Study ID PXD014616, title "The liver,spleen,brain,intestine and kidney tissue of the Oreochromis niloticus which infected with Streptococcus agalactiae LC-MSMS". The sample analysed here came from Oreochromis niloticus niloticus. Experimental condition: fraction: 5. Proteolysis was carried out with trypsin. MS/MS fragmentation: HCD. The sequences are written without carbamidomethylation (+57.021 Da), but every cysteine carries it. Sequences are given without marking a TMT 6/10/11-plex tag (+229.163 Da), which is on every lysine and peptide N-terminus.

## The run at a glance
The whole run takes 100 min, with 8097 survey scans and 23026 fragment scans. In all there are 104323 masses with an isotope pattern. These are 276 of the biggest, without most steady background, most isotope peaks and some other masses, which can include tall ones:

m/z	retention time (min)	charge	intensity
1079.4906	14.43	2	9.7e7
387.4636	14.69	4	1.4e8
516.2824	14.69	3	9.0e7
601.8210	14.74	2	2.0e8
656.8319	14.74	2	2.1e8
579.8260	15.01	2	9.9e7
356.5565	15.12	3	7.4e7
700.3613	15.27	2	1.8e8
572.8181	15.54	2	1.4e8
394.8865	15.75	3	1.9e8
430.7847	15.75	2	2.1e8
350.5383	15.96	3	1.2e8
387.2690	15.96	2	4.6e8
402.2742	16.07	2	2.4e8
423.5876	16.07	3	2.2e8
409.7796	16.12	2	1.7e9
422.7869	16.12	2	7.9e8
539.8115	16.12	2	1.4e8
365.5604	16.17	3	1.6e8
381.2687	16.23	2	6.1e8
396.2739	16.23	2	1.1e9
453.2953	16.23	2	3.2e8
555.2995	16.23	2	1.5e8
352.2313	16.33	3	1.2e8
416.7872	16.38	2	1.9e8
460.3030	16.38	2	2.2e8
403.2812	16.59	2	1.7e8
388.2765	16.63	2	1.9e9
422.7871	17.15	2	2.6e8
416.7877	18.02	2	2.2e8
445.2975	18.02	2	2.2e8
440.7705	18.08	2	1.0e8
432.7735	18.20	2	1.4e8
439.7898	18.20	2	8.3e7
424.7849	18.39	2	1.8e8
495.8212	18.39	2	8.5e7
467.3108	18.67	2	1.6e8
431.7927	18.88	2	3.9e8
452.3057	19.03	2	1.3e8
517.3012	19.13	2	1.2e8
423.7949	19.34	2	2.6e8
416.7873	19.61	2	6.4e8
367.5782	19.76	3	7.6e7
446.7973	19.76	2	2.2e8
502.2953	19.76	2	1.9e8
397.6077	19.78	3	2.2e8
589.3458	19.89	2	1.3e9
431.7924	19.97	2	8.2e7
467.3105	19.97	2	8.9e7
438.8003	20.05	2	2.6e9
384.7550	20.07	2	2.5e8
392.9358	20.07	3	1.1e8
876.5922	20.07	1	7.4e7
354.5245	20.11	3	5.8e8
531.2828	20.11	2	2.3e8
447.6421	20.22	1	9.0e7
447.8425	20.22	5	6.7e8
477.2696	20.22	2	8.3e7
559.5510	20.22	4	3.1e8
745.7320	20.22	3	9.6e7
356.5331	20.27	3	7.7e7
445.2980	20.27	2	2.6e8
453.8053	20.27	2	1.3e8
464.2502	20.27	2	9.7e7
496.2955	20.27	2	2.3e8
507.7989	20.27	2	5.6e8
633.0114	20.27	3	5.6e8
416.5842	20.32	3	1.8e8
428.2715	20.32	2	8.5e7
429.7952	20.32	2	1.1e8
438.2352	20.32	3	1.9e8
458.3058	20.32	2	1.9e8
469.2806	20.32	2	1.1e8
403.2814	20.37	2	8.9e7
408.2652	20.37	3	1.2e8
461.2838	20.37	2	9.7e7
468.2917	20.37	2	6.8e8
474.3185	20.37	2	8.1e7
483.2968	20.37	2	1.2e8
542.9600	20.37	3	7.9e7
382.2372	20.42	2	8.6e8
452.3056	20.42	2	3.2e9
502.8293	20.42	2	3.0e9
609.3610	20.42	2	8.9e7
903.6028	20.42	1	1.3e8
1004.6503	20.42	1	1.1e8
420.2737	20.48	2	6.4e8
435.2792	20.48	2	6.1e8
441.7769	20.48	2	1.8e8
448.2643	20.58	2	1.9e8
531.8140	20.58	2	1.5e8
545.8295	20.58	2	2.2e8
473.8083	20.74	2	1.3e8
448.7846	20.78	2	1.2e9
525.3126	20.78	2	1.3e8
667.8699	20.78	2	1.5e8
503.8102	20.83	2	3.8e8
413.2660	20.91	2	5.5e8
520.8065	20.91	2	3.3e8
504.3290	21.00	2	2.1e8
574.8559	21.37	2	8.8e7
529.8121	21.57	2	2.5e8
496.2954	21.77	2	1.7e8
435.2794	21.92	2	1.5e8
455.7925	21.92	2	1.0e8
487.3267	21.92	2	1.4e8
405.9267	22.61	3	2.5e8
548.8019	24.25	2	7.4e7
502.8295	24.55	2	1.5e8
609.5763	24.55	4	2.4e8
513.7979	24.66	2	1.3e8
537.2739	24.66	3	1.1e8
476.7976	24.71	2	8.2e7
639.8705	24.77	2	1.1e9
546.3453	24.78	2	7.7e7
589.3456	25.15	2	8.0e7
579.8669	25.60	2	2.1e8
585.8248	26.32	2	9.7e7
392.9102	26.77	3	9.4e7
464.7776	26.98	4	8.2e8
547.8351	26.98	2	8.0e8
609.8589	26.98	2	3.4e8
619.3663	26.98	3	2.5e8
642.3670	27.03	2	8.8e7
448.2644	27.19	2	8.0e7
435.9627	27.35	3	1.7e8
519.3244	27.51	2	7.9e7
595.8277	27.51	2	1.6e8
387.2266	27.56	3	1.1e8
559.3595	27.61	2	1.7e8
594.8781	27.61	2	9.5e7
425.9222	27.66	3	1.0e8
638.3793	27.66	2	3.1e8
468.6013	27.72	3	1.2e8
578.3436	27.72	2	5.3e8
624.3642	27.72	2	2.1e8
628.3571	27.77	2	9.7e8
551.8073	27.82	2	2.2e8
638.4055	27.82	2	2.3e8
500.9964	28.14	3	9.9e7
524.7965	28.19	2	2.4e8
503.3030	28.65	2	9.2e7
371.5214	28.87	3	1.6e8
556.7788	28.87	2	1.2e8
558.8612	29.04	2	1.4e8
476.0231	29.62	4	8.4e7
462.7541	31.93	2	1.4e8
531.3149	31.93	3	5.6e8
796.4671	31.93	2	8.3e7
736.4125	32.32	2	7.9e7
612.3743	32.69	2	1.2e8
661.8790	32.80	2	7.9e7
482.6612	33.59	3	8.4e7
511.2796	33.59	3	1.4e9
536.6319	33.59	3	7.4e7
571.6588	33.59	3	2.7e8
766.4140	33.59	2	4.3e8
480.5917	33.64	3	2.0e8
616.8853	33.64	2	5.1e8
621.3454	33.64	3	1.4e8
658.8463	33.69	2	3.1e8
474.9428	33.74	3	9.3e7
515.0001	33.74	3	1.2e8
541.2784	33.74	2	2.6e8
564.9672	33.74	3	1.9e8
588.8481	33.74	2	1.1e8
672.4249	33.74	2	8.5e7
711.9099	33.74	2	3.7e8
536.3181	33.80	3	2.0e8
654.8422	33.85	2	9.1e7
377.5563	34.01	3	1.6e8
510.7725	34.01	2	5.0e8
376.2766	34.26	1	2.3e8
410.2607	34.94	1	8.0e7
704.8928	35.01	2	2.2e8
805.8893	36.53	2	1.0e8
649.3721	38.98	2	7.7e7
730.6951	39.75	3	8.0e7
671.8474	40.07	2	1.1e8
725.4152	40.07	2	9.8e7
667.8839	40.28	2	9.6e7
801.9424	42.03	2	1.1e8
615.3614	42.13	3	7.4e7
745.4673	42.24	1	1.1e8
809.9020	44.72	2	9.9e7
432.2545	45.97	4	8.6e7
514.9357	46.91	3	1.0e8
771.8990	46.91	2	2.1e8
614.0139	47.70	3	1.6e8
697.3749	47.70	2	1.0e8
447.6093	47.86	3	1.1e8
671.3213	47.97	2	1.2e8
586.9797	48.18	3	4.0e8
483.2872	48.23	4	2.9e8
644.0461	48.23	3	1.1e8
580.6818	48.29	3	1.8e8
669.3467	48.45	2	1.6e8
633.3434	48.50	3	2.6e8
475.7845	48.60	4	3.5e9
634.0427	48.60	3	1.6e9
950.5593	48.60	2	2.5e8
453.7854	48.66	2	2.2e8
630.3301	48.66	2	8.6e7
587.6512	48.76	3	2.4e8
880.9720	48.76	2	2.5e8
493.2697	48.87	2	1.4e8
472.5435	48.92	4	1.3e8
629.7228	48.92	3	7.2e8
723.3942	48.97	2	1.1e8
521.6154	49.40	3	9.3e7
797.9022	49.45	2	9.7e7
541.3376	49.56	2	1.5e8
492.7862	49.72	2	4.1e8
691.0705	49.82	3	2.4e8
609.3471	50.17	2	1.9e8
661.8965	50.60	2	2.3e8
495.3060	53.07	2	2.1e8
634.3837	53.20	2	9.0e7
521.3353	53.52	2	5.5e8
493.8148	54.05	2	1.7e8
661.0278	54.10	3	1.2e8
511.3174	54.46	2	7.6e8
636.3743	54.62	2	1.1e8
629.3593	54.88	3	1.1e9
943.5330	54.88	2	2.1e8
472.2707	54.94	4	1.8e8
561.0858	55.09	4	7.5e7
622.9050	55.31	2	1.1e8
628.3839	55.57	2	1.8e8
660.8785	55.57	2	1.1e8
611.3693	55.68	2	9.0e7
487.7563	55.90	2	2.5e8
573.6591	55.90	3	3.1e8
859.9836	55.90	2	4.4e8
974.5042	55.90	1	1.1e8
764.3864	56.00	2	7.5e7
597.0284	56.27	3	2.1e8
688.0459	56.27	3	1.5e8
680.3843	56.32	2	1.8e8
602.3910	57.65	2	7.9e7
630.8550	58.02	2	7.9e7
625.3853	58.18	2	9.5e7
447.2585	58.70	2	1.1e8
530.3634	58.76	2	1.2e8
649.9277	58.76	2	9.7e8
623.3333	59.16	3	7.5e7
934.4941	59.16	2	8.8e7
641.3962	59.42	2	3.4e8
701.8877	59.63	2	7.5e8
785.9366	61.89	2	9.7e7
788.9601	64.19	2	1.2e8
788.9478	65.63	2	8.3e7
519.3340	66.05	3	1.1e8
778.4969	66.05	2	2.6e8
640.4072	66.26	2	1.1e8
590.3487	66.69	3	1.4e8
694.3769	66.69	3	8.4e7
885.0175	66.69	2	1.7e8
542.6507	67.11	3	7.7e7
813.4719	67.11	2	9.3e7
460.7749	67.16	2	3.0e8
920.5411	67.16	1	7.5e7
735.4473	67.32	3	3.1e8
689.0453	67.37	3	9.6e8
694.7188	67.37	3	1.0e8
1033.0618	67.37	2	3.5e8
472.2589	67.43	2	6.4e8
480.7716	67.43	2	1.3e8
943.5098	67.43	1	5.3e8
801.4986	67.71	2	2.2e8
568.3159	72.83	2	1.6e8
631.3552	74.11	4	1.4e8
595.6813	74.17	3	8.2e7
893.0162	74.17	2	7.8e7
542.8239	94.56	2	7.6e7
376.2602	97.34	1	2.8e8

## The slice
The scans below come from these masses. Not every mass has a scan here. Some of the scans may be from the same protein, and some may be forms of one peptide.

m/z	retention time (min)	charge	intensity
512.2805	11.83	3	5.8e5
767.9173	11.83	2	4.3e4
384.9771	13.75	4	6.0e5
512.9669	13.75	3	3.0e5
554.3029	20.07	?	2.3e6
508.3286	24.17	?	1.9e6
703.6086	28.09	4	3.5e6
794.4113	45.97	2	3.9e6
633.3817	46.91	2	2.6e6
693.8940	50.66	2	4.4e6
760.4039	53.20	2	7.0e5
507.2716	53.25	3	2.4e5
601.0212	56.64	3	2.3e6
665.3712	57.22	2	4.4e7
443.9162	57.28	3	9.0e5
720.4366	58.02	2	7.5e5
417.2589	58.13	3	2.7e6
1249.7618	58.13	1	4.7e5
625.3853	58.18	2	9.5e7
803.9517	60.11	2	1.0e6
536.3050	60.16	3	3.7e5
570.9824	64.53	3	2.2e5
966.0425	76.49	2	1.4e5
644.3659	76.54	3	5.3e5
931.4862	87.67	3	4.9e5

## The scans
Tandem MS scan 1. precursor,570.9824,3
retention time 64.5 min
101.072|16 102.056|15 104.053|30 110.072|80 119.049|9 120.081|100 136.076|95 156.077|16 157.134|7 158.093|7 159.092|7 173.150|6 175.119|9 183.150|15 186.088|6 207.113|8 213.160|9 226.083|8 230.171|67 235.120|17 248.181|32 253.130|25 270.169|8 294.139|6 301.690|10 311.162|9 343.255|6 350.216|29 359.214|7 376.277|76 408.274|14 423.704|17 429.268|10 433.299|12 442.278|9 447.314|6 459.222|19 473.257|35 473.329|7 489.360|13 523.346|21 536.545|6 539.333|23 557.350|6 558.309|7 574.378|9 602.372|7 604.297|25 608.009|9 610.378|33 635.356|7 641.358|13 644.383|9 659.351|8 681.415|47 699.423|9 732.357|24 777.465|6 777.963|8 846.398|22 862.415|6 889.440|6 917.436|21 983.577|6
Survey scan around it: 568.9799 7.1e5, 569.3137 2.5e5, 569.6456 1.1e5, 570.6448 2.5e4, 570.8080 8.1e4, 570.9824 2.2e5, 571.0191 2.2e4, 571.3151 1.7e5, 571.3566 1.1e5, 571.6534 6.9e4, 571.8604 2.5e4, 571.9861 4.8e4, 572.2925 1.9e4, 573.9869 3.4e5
Candidates: {"ENMQNAIASFK": "99%"}
Fragment matches: 101.072: imm. Q; 102.056: imm. E; 104.053: imm. M; 120.081: imm. F; 230.171: intact tag; 359.214: b1+; 376.277: y1+; 473.257: b2+; 523.346: y2+; 604.297: b3+; 610.378: y3+; 681.415: y4+; 732.357: b4+; 846.398: b5+; 889.440: a6+; 917.436: b6+

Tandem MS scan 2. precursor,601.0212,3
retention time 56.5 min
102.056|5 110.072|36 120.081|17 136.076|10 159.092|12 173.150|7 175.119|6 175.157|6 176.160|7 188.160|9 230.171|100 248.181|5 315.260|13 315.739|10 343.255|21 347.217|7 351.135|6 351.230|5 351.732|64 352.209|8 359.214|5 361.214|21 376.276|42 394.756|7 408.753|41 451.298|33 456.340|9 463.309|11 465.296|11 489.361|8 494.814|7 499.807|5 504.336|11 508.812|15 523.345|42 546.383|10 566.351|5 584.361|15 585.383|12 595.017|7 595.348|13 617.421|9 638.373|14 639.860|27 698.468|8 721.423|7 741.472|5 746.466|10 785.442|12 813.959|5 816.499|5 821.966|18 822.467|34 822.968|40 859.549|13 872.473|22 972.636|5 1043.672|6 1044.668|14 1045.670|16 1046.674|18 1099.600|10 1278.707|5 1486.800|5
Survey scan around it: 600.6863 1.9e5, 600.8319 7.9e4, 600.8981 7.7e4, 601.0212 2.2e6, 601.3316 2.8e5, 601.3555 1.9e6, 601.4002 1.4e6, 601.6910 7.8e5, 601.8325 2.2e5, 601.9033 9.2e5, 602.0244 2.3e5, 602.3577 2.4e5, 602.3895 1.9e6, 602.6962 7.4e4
Candidates: {"KN[Deamidated]NISFDFK": "98%"}
Fragment matches: 120.081: imm. F; 230.171: intact tag; 351.732: b2++; 376.276: y1+; 408.753: b3++; 465.296: b4++; 499.807: b5-H2O++; 508.812: b5++; 523.345: y2+; 595.017: p-H2O+++; 595.348: p-NH3+++; 638.373: y3+; 639.860: b7++; 785.442: y4+; 816.499: b3+; 872.473: y5+; 1099.600: y7+; 1278.707: b7+

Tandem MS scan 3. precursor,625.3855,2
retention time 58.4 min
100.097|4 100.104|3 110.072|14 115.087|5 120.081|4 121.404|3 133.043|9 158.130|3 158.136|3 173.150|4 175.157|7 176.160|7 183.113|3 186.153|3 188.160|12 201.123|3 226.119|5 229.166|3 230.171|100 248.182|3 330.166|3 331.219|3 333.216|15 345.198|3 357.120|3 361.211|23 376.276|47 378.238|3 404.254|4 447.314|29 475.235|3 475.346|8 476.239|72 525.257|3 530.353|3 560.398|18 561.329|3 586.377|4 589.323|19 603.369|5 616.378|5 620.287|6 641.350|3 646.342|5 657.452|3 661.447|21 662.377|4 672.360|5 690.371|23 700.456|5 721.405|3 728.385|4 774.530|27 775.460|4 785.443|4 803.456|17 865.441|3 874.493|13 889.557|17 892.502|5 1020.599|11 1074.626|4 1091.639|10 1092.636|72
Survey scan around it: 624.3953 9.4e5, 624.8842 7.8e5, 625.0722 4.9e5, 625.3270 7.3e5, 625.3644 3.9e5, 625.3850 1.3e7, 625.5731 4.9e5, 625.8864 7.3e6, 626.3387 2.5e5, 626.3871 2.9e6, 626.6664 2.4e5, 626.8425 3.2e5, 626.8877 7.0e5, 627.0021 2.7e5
Candidates: {"MDLTLAK": "99%"}
Fragment matches: 230.171: intact tag; 330.166: int DLT; 333.216: a1+; 361.211: b1+; 376.276: y1+; 447.314: y2+; 476.239: b2+; 560.398: y3+; 561.329: a3+; 589.323: b3+; 616.378: p-H2O++; 661.447: y4+; 662.377: a4+; 672.360: b4-H2O+; 690.371: b4+; 774.530: y5+; 775.460: a5+; 785.443: b5-H2O+; 803.456: b5+; 874.493: b6+; 889.557: y6+

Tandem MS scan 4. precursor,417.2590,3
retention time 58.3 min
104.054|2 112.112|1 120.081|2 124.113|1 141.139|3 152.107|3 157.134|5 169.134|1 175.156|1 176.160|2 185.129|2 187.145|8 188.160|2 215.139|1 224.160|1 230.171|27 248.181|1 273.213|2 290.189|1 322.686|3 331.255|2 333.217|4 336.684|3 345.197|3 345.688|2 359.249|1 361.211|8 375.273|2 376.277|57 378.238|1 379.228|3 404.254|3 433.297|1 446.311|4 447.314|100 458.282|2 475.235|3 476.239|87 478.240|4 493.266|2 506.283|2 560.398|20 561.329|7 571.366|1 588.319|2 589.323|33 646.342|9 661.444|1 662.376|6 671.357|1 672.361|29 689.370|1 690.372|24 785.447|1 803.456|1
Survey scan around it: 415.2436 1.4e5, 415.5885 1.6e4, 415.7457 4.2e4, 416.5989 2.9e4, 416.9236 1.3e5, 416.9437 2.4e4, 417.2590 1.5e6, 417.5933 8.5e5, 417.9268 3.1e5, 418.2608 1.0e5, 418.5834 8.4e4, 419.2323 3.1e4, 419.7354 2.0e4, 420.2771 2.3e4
Same neutral mass as scan 3, at another charge and at about the same time. The peaks in common include scan 3's b2+, b3+, b4+, b5+, y1+, y2+, y3+ and y4+.
Candidates: {"MDLTLAK": "99%"}
Fragment matches: 104.054: imm. M; 157.134: int LA-CO; 185.129: int LA; 187.145: int LT-CO; 215.139: int LT; 224.160: y2++; 230.171: intact tag; 333.217: a1+; 359.249: y1-NH3+; 361.211: b1+; 376.277: y1+; 447.314: y2+; 476.239: b2+; 560.398: y3+; 561.329: a3+; 589.323: b3+; 661.444: y4+; 662.376: a4+; 672.361: b4-H2O+; 690.372: b4+; 785.447: b5-H2O+; 803.456: b5+

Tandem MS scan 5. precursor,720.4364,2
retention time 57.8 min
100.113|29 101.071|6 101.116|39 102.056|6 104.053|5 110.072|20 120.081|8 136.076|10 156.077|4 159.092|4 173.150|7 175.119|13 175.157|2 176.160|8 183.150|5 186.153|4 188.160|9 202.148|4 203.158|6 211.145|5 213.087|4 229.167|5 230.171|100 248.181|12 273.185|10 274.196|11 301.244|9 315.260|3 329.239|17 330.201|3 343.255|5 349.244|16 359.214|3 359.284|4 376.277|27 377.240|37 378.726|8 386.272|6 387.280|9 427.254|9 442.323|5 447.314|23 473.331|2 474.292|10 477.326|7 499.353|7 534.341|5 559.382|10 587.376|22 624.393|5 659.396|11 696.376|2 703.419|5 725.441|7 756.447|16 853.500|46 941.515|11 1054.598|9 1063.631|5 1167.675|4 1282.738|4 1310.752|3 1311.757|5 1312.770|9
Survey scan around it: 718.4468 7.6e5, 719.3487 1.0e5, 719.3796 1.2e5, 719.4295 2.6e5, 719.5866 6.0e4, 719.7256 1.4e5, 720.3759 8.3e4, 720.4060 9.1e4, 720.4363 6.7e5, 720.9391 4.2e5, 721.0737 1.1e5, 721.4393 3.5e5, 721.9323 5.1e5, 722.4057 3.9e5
Candidates: {"FPIPPPDAK": "99%"}
Fragment matches: 120.081: imm. F; 230.171: intact tag; 330.201: y4++; 349.244: a1+; 376.277: y1+; 377.240: b1+; 378.726: y5++; 427.254: y6++; 447.314: y2+; 474.292: b2+; 559.382: a3+; 587.376: b3+; 659.396: y4+; 756.447: y5+; 853.500: y6+; 1063.631: y8+

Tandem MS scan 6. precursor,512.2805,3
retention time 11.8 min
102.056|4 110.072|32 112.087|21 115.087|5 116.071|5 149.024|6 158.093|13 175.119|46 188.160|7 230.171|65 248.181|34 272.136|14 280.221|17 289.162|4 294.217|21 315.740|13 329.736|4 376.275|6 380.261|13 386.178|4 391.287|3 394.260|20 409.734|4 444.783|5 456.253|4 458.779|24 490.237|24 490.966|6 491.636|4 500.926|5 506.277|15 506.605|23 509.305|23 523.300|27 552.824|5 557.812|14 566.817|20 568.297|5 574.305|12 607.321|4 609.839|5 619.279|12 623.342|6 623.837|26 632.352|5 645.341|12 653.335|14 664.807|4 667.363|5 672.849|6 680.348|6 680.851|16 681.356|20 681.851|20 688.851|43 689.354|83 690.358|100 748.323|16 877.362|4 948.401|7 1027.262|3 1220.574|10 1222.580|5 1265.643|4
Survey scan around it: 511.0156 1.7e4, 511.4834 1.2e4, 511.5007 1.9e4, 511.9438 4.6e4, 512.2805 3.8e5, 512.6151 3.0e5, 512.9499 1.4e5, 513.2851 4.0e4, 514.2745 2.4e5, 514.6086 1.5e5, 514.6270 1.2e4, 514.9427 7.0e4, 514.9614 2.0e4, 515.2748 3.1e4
Candidates: {"KAEEESNNR": "99%"}
Fragment matches: 102.056: imm. E; 112.087: imm. R-NH3; 158.093: y1-NH3+; 175.119: y1+; 230.171: intact tag; 272.136: y2-NH3+; 289.162: y2+; 294.217: b1++; 329.736: b2++; 386.178: y3-NH3+; 394.260: b3++; 458.779: b4++; 490.237: y4+; 506.277: p-H2O+++; 506.605: p-NH3+++; 523.300: b5++; 557.812: b6-H2O++; 566.817: b6++; 619.279: y5+; 623.837: b7++; 748.323: y6+; 877.362: y7+; 948.401: y8+

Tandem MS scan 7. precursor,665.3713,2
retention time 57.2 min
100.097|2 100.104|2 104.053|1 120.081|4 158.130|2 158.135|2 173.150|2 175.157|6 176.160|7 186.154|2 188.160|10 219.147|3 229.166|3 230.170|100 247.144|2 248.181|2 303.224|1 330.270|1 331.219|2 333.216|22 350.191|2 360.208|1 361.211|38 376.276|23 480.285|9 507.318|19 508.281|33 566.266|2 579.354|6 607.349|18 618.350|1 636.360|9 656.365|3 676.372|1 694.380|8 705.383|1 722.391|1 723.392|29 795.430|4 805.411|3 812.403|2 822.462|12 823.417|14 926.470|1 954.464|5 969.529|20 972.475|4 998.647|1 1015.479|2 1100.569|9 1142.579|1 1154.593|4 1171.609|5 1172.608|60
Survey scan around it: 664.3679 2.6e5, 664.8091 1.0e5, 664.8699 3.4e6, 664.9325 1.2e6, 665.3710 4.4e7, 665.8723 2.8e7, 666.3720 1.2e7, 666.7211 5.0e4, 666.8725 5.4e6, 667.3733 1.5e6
Candidates: {"MFVSEMK": "99%"}
Fragment matches: 104.053: imm. M; 120.081: imm. F; 219.147: int FV-CO; 230.170: intact tag; 247.144: int FV; 333.216: a1+; 361.211: b1+; 376.276: y1+; 480.285: a2+; 507.318: y2+; 508.281: b2+; 579.354: a3+; 607.349: b3+; 618.350: y3-H2O+; 636.360: y3+; 656.365: p-H2O++; 676.372: b4-H2O+; 694.380: b4+; 705.383: y4-H2O+; 723.392: y4+; 795.430: a5+; 805.411: b5-H2O+; 822.462: y5+; 823.417: b5+; 926.470: a6+; 954.464: b6+; 969.529: y6+

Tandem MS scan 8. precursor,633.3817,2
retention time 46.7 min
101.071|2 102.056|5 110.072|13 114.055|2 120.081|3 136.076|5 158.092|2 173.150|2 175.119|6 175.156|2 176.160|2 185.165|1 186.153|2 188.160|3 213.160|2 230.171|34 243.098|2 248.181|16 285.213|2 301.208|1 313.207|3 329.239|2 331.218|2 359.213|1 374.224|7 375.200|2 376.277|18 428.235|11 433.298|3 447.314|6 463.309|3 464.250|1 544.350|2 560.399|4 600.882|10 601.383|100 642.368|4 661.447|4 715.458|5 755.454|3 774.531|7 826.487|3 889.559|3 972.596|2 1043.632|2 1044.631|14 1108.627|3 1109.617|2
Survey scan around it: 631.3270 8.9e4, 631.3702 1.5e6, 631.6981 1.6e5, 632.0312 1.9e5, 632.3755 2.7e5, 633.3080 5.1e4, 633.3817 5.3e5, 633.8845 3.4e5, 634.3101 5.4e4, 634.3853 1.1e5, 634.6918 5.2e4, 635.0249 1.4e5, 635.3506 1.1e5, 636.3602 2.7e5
Relative to scan 3, this peptide measures about 15.99 Da heavier. The peaks in common include that scan's y1+, y2+, y3+, y4+, y5+ and y6+.
Candidates: {"M[Oxidation]DLTLAK": "90%"}
Fragment matches: 230.171: intact tag; 376.277: y1+; 428.235: b2-CH4SO+; 447.314: y2+; 560.399: y3+; 601.383: p-CH4SO++; 642.368: b4-CH4SO+; 661.447: y4+; 755.454: b5-CH4SO+; 774.531: y5+; 826.487: b6-CH4SO+; 889.559: y6+

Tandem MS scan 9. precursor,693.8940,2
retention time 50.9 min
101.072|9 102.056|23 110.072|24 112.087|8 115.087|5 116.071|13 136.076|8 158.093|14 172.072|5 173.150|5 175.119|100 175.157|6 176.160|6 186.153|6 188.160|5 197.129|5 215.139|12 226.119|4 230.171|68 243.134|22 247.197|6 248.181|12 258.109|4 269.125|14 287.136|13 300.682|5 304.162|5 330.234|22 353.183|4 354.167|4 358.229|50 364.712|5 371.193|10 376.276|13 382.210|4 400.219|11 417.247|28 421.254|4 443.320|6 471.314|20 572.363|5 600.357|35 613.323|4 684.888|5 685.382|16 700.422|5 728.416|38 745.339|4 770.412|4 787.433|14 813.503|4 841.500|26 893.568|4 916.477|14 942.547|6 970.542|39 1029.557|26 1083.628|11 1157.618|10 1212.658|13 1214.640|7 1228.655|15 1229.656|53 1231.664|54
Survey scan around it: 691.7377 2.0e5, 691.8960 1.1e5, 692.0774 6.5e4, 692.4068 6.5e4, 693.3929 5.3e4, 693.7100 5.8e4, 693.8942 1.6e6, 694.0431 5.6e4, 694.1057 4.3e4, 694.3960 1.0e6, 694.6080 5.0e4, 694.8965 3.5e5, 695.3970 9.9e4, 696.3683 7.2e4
Candidates: {"QLEQLELER": "99%"}
Fragment matches: 101.072: imm. Q; 102.056: imm. E; 112.087: imm. R-NH3; 158.093: y1-NH3+; 175.119: y1+; 215.139: int LE-CO; 230.171: intact tag; 243.134: int LE; 258.109: int EQ; 287.136: y2-NH3+; 304.162: y2+; 330.234: a1+; 353.183: int LEQ-H2O; 358.229: b1+; 371.193: int LEQ; 400.219: y3-NH3+; 417.247: y3+; 443.320: a2+; 471.314: b2+; 572.363: a3+; 600.357: b3+; 684.888: p-H2O++; 685.382: p-NH3++; 700.422: a4+; 728.416: b4+; 770.412: y6-NH3+; 787.433: y6+; 813.503: a5+; 841.500: b5+; 916.477: y7+; 942.547: a6+; 970.542: b6+; 1029.557: y8+; 1083.628: b7+

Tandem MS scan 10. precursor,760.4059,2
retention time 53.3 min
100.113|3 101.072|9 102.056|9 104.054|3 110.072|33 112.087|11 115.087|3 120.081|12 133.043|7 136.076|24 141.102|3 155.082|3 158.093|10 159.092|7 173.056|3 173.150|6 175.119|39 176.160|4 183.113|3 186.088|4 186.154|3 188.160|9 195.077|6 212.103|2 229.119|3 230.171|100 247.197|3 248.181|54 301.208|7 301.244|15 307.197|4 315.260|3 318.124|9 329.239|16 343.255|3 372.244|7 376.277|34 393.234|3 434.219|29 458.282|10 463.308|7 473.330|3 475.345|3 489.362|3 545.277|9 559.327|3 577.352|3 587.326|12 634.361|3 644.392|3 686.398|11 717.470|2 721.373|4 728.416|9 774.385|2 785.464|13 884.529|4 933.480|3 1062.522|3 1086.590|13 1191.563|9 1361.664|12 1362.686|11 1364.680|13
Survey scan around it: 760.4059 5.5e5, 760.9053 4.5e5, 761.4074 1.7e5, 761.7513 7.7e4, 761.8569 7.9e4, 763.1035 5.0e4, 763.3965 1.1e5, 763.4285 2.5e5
Candidates: {"VEEVVVSDVCR": "98%"}
Fragment matches: 102.056: imm. E; 112.087: imm. R-NH3; 133.043: imm. C(cam); 158.093: y1-NH3+; 175.119: y1+; 230.171: intact tag; 301.244: a1+; 318.124: y2-NH3+; 329.239: b1+; 434.219: y3+; 458.282: b2+; 559.327: a3+; 587.326: b3+; 686.398: b4+; 785.464: b5+; 884.529: b6+; 933.480: y8+; 1062.522: y9+; 1086.590: b8+; 1191.563: y10+

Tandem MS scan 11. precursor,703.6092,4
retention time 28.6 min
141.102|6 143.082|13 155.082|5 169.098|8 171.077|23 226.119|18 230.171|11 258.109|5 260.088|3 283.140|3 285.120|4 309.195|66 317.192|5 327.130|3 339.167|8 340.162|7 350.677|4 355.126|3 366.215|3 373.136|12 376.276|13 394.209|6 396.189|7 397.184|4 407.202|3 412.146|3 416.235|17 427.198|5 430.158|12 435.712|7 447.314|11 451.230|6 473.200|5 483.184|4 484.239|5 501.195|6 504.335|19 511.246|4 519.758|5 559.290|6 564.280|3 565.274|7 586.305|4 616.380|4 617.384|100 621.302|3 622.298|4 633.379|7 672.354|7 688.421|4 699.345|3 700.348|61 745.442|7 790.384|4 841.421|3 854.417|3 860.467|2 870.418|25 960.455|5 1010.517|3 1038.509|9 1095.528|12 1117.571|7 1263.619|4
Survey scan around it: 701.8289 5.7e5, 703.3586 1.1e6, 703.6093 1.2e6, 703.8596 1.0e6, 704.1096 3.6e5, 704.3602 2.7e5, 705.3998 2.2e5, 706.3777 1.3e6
Candidates: no reliable match

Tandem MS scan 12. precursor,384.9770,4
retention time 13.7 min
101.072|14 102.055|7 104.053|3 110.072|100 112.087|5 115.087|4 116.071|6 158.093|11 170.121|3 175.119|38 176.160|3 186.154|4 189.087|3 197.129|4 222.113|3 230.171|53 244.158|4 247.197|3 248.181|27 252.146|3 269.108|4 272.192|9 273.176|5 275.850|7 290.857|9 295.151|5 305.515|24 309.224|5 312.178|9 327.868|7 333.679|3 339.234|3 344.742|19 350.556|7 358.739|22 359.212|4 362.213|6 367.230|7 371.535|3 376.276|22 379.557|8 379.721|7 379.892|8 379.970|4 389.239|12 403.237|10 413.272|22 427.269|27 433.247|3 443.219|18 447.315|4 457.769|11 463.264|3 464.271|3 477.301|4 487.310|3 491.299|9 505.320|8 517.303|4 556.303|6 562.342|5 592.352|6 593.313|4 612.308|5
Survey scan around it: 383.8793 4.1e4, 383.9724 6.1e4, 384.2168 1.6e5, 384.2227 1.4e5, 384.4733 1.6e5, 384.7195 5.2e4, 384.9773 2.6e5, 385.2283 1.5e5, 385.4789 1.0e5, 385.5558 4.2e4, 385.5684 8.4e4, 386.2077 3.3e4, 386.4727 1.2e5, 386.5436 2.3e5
Candidates: {"EKHQIMHR": "99%"}
Fragment matches: 101.072: imm. Q; 102.055: imm. E; 104.053: imm. M; 110.072: imm. H; 112.087: imm. R-NH3; 158.093: y1-NH3+; 175.119: y1+; 222.113: y3++; 230.171: intact tag; 295.151: y2-NH3+; 312.178: y2+; 327.868: b4+++; 358.739: b2++; 359.212: b1+; 427.269: b3++; 443.219: y3+; 491.299: b4++; 556.303: y4+

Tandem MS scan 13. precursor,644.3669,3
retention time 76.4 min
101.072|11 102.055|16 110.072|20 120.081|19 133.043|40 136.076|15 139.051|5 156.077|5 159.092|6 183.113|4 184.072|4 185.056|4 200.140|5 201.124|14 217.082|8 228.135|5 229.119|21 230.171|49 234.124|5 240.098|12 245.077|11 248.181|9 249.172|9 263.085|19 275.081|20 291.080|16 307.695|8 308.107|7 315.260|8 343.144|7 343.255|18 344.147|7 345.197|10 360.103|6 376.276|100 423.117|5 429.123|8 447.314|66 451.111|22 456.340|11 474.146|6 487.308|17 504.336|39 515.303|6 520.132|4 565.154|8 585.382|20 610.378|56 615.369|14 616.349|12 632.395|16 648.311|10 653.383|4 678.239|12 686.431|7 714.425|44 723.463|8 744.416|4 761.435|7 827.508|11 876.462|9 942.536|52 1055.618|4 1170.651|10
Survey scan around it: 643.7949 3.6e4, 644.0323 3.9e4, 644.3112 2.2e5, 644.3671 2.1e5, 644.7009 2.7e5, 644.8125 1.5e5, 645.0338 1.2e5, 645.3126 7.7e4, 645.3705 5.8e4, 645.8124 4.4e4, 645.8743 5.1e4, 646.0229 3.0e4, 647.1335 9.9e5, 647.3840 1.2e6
Candidates: {"ILEELDLDEQQK": "99%"}
Fragment matches: 101.072: imm. Q; 102.055: imm. E; 230.171: intact tag; 315.260: a1+; 343.255: b1+; 344.147: int DLD; 376.276: y1+; 456.340: b2+; 487.308: y2-NH3+; 504.336: y2+; 585.382: b3+; 615.369: y3-NH3+; 632.395: y3+; 686.431: a4+; 714.425: b4+; 744.416: y4-NH3+; 761.435: y4+; 827.508: b5+; 876.462: y5+; 942.536: b6+; 1055.618: b7+; 1170.651: b8+

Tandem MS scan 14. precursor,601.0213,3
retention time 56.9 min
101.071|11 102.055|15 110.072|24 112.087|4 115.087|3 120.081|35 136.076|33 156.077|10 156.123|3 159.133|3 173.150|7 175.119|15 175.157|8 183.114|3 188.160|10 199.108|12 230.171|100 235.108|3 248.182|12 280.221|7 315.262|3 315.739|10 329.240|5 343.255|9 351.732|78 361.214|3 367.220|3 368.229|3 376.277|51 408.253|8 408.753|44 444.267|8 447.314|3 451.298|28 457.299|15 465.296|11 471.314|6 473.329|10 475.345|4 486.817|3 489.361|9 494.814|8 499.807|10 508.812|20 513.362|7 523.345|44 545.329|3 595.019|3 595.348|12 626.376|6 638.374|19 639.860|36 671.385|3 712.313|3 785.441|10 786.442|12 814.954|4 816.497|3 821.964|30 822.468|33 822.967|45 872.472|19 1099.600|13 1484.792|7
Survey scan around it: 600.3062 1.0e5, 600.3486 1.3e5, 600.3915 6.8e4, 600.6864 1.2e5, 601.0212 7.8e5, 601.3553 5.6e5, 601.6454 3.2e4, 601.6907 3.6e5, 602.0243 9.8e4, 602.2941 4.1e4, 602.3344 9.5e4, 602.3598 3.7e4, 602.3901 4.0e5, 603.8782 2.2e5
Same precursor as scan 2 and at about the same time. The peaks in common include that scan's b5++, b7++, y1+, y2+, y3+, y4+, y5+ and y7+.
Candidates: {"KN[Deamidated]NISFDFK": "99%"}
Fragment matches: 120.081: imm. F; 230.171: intact tag; 235.108: int SF; 351.732: b2++; 376.277: y1+; 408.753: b3++; 465.296: b4++; 499.807: b5-H2O++; 508.812: b5++; 523.345: y2+; 595.019: p-H2O+++; 595.348: p-NH3+++; 638.374: y3+; 639.860: b7++; 785.441: y4+; 816.497: b3+; 872.472: y5+; 1099.600: y7+

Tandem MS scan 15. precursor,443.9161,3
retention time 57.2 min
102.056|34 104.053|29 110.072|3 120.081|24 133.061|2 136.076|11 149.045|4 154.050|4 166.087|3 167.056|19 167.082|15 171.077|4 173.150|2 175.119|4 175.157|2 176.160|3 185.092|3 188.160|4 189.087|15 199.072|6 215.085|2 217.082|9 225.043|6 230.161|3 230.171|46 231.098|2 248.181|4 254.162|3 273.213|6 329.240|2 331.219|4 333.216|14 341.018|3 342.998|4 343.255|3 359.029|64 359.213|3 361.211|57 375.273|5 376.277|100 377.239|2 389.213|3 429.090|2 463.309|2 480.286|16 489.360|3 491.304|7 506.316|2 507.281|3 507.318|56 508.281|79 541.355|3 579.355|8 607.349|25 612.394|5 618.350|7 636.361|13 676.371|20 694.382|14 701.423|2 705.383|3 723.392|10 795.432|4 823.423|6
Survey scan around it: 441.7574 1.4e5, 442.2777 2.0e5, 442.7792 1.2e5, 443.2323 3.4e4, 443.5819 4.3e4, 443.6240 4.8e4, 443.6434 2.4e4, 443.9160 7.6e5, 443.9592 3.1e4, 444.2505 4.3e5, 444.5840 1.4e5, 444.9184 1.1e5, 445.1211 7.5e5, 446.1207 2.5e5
Same neutral mass as scan 7, in a different charge state and at about the same time. Recurring here: that scan's b2+, b3+, b4+, b5+, y1+, y2+, y3+ and y4+.
Candidates: {"MFVSEMK": "99%"}
Fragment matches: 102.056: imm. E; 104.053: imm. M; 120.081: imm. F; 189.087: int SE-CO; 199.072: int SE-H2O; 217.082: int SE; 230.171: intact tag; 254.162: y2++; 333.216: a1+; 361.211: b1+; 376.277: y1+; 480.286: a2+; 507.318: y2+; 508.281: b2+; 579.355: a3+; 607.349: b3+; 618.350: y3-H2O+; 636.361: y3+; 676.371: b4-H2O+; 694.382: b4+; 705.383: y4-H2O+; 723.392: y4+; 795.432: a5+; 823.423: b5+

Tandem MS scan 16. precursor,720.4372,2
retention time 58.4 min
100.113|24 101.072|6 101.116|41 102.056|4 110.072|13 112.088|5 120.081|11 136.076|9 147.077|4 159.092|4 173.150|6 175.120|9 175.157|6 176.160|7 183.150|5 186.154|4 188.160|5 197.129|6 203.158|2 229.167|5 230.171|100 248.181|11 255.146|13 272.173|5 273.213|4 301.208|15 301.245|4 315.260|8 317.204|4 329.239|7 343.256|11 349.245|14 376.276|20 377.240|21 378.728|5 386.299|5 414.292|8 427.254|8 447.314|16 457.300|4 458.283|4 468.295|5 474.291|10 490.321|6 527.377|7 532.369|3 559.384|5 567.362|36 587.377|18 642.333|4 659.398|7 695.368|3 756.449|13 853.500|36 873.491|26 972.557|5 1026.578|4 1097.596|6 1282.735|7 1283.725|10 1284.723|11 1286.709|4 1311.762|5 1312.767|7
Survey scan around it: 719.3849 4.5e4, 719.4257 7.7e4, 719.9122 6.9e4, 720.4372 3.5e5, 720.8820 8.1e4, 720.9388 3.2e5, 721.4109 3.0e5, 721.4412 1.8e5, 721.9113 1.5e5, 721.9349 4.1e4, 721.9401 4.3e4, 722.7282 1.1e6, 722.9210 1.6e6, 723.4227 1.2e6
Same precursor as scan 5. The peaks in common include that scan's b3+, y1+, y2+, y4+, y5+, y5++, y6+ and y6++.
Candidates: {"FPIPPPDAK": "99%"}
Fragment matches: 120.081: imm. F; 230.171: intact tag; 349.245: a1+; 376.276: y1+; 377.240: b1+; 378.728: y5++; 427.254: y6++; 447.314: y2+; 474.291: b2+; 559.384: a3+; 587.377: b3+; 659.398: y4+; 756.449: y5+; 853.500: y6+
Another precursor seems to contribute: LGGTSLDVPVPR (2+, m/z 720.42): 175.120: y1+; 272.173: y2+; 457.300: b3+; 468.295: y4+; 567.362: y5+; 873.491: b7+; 972.557: b8+; 1097.596: y11+

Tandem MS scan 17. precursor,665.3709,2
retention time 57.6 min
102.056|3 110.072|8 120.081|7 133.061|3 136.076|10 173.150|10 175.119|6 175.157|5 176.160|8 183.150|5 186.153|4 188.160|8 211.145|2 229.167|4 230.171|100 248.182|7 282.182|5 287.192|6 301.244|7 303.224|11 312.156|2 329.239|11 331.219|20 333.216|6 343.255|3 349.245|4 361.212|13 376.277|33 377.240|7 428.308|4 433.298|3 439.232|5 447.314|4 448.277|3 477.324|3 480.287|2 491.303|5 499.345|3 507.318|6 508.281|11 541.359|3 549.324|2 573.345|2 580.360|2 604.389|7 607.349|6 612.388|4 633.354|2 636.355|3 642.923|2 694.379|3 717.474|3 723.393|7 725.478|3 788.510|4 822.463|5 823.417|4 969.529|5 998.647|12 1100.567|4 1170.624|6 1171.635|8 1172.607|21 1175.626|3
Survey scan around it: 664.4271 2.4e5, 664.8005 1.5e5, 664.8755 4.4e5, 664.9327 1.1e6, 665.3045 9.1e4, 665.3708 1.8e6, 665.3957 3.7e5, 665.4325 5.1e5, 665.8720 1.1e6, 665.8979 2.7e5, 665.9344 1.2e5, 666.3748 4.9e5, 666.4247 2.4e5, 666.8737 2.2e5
The same neutral mass as scan 15, at another charge and at about the same time. The peaks in common include scan 15's b2+, b3+, b4+, b5+, y1+, y2+, y3+ and y4+.
Candidates: {"MFVSEMK": "99%"}
Fragment matches: 102.056: imm. E; 120.081: imm. F; 230.171: intact tag; 333.216: a1+; 361.212: b1+; 376.277: y1+; 480.287: a2+; 507.318: y2+; 508.281: b2+; 607.349: b3+; 636.355: y3+; 694.379: b4+; 723.393: y4+; 822.463: y5+; 823.417: b5+; 969.529: y6+

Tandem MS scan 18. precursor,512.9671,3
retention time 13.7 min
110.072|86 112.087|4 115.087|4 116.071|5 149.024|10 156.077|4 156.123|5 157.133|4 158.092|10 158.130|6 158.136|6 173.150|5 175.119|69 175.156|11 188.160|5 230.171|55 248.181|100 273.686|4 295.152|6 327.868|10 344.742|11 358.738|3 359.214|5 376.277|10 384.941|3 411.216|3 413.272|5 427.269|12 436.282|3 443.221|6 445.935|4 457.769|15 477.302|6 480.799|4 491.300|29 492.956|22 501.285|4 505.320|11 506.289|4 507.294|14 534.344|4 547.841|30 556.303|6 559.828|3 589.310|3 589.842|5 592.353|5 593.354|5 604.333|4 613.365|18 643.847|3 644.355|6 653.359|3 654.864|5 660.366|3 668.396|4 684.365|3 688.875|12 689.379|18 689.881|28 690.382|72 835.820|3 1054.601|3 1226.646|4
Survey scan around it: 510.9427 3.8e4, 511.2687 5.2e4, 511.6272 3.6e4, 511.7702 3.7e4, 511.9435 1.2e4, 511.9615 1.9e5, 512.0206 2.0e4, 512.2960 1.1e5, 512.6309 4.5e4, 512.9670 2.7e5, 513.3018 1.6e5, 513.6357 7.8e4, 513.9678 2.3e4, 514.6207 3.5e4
The same neutral mass as scan 12, at another charge and at about the same time. Recurring here: scan 12's b1+, b2++, b3++, b4++, y1+, y3+ and y4+.
Candidates: {"EKHQIMHR": "99%"}
Fragment matches: 110.072: imm. H; 112.087: imm. R-NH3; 158.092: y1-NH3+; 175.119: y1+; 230.171: intact tag; 295.152: y2-NH3+; 358.738: b2++; 359.214: b1+; 411.216: y6++; 427.269: b3++; 443.221: y3+; 491.300: b4++; 507.294: p-NH3+++; 547.841: b5++; 556.303: y4+; 589.842: y7++; 613.365: b6++; 684.365: y5+

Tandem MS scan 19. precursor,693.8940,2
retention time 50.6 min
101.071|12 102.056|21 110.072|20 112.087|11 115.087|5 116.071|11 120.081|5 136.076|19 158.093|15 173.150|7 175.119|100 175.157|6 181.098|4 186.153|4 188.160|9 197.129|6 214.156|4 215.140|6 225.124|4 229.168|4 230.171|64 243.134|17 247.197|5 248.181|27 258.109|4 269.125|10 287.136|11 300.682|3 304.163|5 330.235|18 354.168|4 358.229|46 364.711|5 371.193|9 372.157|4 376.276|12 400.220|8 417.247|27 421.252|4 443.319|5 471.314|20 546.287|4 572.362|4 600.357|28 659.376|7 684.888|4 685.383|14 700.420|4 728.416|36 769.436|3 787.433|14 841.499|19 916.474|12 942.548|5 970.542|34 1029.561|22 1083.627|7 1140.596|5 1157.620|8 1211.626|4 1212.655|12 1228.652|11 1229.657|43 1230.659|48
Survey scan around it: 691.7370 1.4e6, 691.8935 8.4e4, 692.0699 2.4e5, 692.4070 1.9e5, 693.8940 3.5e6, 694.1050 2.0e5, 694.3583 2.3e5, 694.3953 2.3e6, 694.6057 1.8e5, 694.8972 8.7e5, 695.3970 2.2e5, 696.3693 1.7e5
Same precursor as scan 9 and at about the same time. The peaks in common include scan 9's b6+, b7+, y1+, y2+, y3+, y6+, y7+ and y8+.
Candidates: {"QLEQLELER": "99%"}
Fragment matches: 101.071: imm. Q; 102.056: imm. E; 112.087: imm. R-NH3; 158.093: y1-NH3+; 175.119: y1+; 215.140: int LE-CO; 225.124: int LE-H2O; 230.171: intact tag; 243.134: int LE; 258.109: int EQ; 287.136: y2-NH3+; 304.163: y2+; 330.235: a1+; 358.229: b1+; 371.193: int LEQ; 400.220: y3-NH3+; 417.247: y3+; 443.319: a2+; 471.314: b2+; 546.287: y4+; 572.362: a3+; 600.357: b3+; 659.376: y5+; 684.888: p-H2O++; 685.383: p-NH3++; 700.420: a4+; 728.416: b4+; 787.433: y6+; 841.499: b5+; 916.474: y7+; 942.548: a6+; 970.542: b6+; 1029.561: y8+; 1083.627: b7+

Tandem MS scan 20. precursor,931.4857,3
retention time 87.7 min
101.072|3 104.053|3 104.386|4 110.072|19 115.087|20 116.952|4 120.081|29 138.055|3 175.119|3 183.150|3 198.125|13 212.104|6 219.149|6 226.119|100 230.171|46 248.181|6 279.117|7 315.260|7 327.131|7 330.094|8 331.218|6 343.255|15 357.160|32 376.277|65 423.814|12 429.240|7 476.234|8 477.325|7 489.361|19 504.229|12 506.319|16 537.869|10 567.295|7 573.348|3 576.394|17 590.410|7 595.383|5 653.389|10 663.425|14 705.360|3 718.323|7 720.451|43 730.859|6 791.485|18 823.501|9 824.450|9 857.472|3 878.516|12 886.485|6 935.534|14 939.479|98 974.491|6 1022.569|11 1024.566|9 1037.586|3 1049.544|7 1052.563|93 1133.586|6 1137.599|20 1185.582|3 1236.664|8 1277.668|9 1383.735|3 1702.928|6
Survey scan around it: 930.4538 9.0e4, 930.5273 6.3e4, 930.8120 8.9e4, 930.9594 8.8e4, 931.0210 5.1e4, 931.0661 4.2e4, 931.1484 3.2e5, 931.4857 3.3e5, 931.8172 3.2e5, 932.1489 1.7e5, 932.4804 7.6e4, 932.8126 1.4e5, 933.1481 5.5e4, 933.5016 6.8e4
Candidates: {"IYFGNDIPQMFVDSGSAGSSIK picked at isotope +1": "99%"}
Fragment matches: 101.072: imm. Q; 104.053: imm. M; 120.081: imm. F; 198.125: int PQ-CO; 226.119: int PQ; 230.171: intact tag; 279.117: int MF; 315.260: a1+; 343.255: b1+; 357.160: int PQM; 376.277: y1+; 489.361: y2+; 504.229: int PQMF; 506.319: b2+; 576.394: y3+; 653.389: b3+; 663.425: y4+; 718.323: int PQMFVD; 720.451: y5+; 791.485: y6+; 824.450: b5+; 878.516: y7+; 935.534: y8+; 939.479: b6+; 1022.569: y9+; 1024.566: a7+; 1052.563: b7+; 1137.599: y10+; 1236.664: y11+; 1277.668: b9+; 1383.735: y12+

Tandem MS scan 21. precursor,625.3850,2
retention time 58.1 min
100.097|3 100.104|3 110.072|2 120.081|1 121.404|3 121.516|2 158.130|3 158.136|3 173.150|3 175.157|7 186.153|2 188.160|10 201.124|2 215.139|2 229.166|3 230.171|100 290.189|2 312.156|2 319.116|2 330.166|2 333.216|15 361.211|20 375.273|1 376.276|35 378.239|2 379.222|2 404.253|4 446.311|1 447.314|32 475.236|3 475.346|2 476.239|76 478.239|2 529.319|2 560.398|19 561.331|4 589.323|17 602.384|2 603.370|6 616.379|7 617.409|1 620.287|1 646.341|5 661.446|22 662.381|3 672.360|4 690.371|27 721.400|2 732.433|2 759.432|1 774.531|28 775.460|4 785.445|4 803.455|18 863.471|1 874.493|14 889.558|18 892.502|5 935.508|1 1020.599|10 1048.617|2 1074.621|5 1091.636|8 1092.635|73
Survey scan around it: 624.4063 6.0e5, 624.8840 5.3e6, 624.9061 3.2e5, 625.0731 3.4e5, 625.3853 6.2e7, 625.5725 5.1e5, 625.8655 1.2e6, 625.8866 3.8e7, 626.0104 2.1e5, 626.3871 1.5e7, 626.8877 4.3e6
Same neutral mass as scan 4, in a different charge state and at about the same time. Recurring here: scan 4's b2+, b3+, b4+, b5+, y1+, y2+, y3+ and y4+.
Candidates: {"MDLTLAK": "99%"}
Fragment matches: 215.139: int LT; 230.171: intact tag; 312.156: int DLT-H2O; 330.166: int DLT; 333.216: a1+; 361.211: b1+; 376.276: y1+; 447.314: y2+; 476.239: b2+; 560.398: y3+; 561.331: a3+; 589.323: b3+; 616.379: p-H2O++; 661.446: y4+; 662.381: a4+; 672.360: b4-H2O+; 690.371: b4+; 774.531: y5+; 775.460: a5+; 785.445: b5-H2O+; 803.455: b5+; 874.493: b6+; 889.558: y6+

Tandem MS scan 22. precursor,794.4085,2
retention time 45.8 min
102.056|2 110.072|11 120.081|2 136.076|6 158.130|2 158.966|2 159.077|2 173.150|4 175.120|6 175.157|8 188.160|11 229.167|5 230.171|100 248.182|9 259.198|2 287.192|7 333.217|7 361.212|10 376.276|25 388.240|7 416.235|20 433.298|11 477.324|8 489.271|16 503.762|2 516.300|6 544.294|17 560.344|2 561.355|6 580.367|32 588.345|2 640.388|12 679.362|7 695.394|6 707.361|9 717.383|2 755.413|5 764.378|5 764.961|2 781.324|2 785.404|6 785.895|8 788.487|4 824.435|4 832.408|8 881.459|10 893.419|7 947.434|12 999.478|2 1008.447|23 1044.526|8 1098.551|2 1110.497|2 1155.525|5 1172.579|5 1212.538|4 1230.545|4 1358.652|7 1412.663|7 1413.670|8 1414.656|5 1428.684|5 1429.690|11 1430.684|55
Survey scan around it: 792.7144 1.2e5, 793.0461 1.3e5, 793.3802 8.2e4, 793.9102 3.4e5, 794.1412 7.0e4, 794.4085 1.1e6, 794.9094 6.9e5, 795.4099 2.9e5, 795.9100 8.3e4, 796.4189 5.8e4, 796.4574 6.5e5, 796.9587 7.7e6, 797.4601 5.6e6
Candidates: {"GEQYGEDFGK": "99%"}
Fragment matches: 102.056: imm. E; 120.081: imm. F; 136.076: imm. Y; 230.171: intact tag; 259.198: a1+; 287.192: b1+; 376.276: y1+; 388.240: a2+; 416.235: b2+; 433.298: y2+; 516.300: a3+; 544.294: b3+; 580.367: y3+; 679.362: a4+; 695.394: y4+; 707.361: b4+; 764.378: b5+; 785.404: p-H2O++; 785.895: p-NH3++; 824.435: y5+; 881.459: y6+; 893.419: b6+; 1008.447: b7+; 1044.526: y7+; 1155.525: b8+; 1172.579: y8+; 1212.538: b9+

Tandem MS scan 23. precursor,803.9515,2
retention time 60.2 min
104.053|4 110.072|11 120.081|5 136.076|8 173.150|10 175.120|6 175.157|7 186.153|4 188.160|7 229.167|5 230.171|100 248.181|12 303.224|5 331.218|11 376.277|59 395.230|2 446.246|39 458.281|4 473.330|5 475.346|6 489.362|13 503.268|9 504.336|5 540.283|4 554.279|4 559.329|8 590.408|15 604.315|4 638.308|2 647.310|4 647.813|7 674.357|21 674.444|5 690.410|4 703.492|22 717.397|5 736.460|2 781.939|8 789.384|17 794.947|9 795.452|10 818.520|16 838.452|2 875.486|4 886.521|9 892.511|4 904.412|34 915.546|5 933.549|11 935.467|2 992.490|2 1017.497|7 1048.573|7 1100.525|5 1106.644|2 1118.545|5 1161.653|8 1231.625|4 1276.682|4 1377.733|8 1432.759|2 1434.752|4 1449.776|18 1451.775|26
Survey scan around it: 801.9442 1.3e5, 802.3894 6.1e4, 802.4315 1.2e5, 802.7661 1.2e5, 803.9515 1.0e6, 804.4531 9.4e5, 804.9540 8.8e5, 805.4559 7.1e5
Candidates: {"TDLDDDITLK": "99%"}
Fragment matches: 230.171: intact tag; 303.224: a1+; 331.218: b1+; 376.277: y1+; 446.246: b2+; 489.362: y2+; 559.329: b3+; 590.408: y3+; 674.357: b4+; 703.492: y4+; 789.384: b5+; 794.947: p-H2O++; 795.452: p-H2O++ M+1; 818.520: y5+; 904.412: b6+; 933.549: y6+; 1017.497: b7+; 1048.573: y7+; 1100.525: b8-H2O+; 1118.545: b8+; 1161.653: y8+; 1231.625: b9+; 1276.682: y9+

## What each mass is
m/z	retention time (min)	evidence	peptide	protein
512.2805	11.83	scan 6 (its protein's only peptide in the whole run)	KAEEESNNR	GOLGB1 (rests on one peptide)
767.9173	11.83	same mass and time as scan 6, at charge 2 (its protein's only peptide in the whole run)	KAEEESNNR	GOLGB1 (rests on one peptide)
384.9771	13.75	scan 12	EKHQIMHR	map2k2b
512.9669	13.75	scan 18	EKHQIMHR	map2k2b
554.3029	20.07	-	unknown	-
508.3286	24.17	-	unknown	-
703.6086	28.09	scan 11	unknown	-
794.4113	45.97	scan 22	GEQYGEDFGK	ddt
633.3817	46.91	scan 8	M[Oxidation]DLTLAK	Bactericidal permeability-increasing protein (A0A669D5B2)
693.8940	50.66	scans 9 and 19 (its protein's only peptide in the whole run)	QLEQLELER	SWAP70 (rests on one peptide)
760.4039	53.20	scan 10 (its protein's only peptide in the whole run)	VEEVVVSDVCR	GNPNAT1 (rests on one peptide)
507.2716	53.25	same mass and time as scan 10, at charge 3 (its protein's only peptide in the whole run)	VEEVVVSDVCR	GNPNAT1 (rests on one peptide)
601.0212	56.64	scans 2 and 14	KN[Deamidated]NISFDFK	ddt
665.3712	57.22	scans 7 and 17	MFVSEMK	Bactericidal permeability-increasing protein (A0A669D5B2)
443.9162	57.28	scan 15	MFVSEMK	Bactericidal permeability-increasing protein (A0A669D5B2)
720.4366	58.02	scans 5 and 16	FPIPPPDAK	map2k2b
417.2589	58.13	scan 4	MDLTLAK	Bactericidal permeability-increasing protein (A0A669D5B2)
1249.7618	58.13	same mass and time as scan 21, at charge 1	MDLTLAK	Bactericidal permeability-increasing protein (A0A669D5B2)
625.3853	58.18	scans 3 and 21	MDLTLAK	Bactericidal permeability-increasing protein (A0A669D5B2)
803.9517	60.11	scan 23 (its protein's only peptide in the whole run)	TDLDDDITLK	CDC73 (rests on one peptide)
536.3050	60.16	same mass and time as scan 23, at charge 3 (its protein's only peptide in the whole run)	TDLDDDITLK	CDC73 (rests on one peptide)
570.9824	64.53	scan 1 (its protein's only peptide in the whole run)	ENMQNAIASFK	PLCL2 (rests on one peptide)
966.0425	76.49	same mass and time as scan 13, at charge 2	ILEELDLDEQQK	map2k2b
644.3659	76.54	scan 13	ILEELDLDEQQK	map2k2b
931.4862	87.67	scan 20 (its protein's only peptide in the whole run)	IYFGNDIPQMFVDSGSAGSSIK picked at isotope +1	ERLIN2 (rests on one peptide)

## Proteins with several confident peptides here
- Scans 2, 14 and 22: 2 peptides of glutathione transferase (ddt, I3KP17). These scans cover residues 23-31 and 38-47 of its 241 residues.
- Scans 3, 4, 7, 8, 15, 17 and 21: 2 peptides of Bactericidal permeability-increasing protein (LOC100695019, A0A669D5B2). These scans cover residues 384-390 and 400-406 of its 472 residues.
- Scans 5, 12, 13, 16 and 18: 3 peptides of Dual specificity mitogen-activated protein kinase kinase 2 (map2k2b, A0A669F6A5). These scans cover residues 41-52, 187-194 and 266-274 of its 397 residues.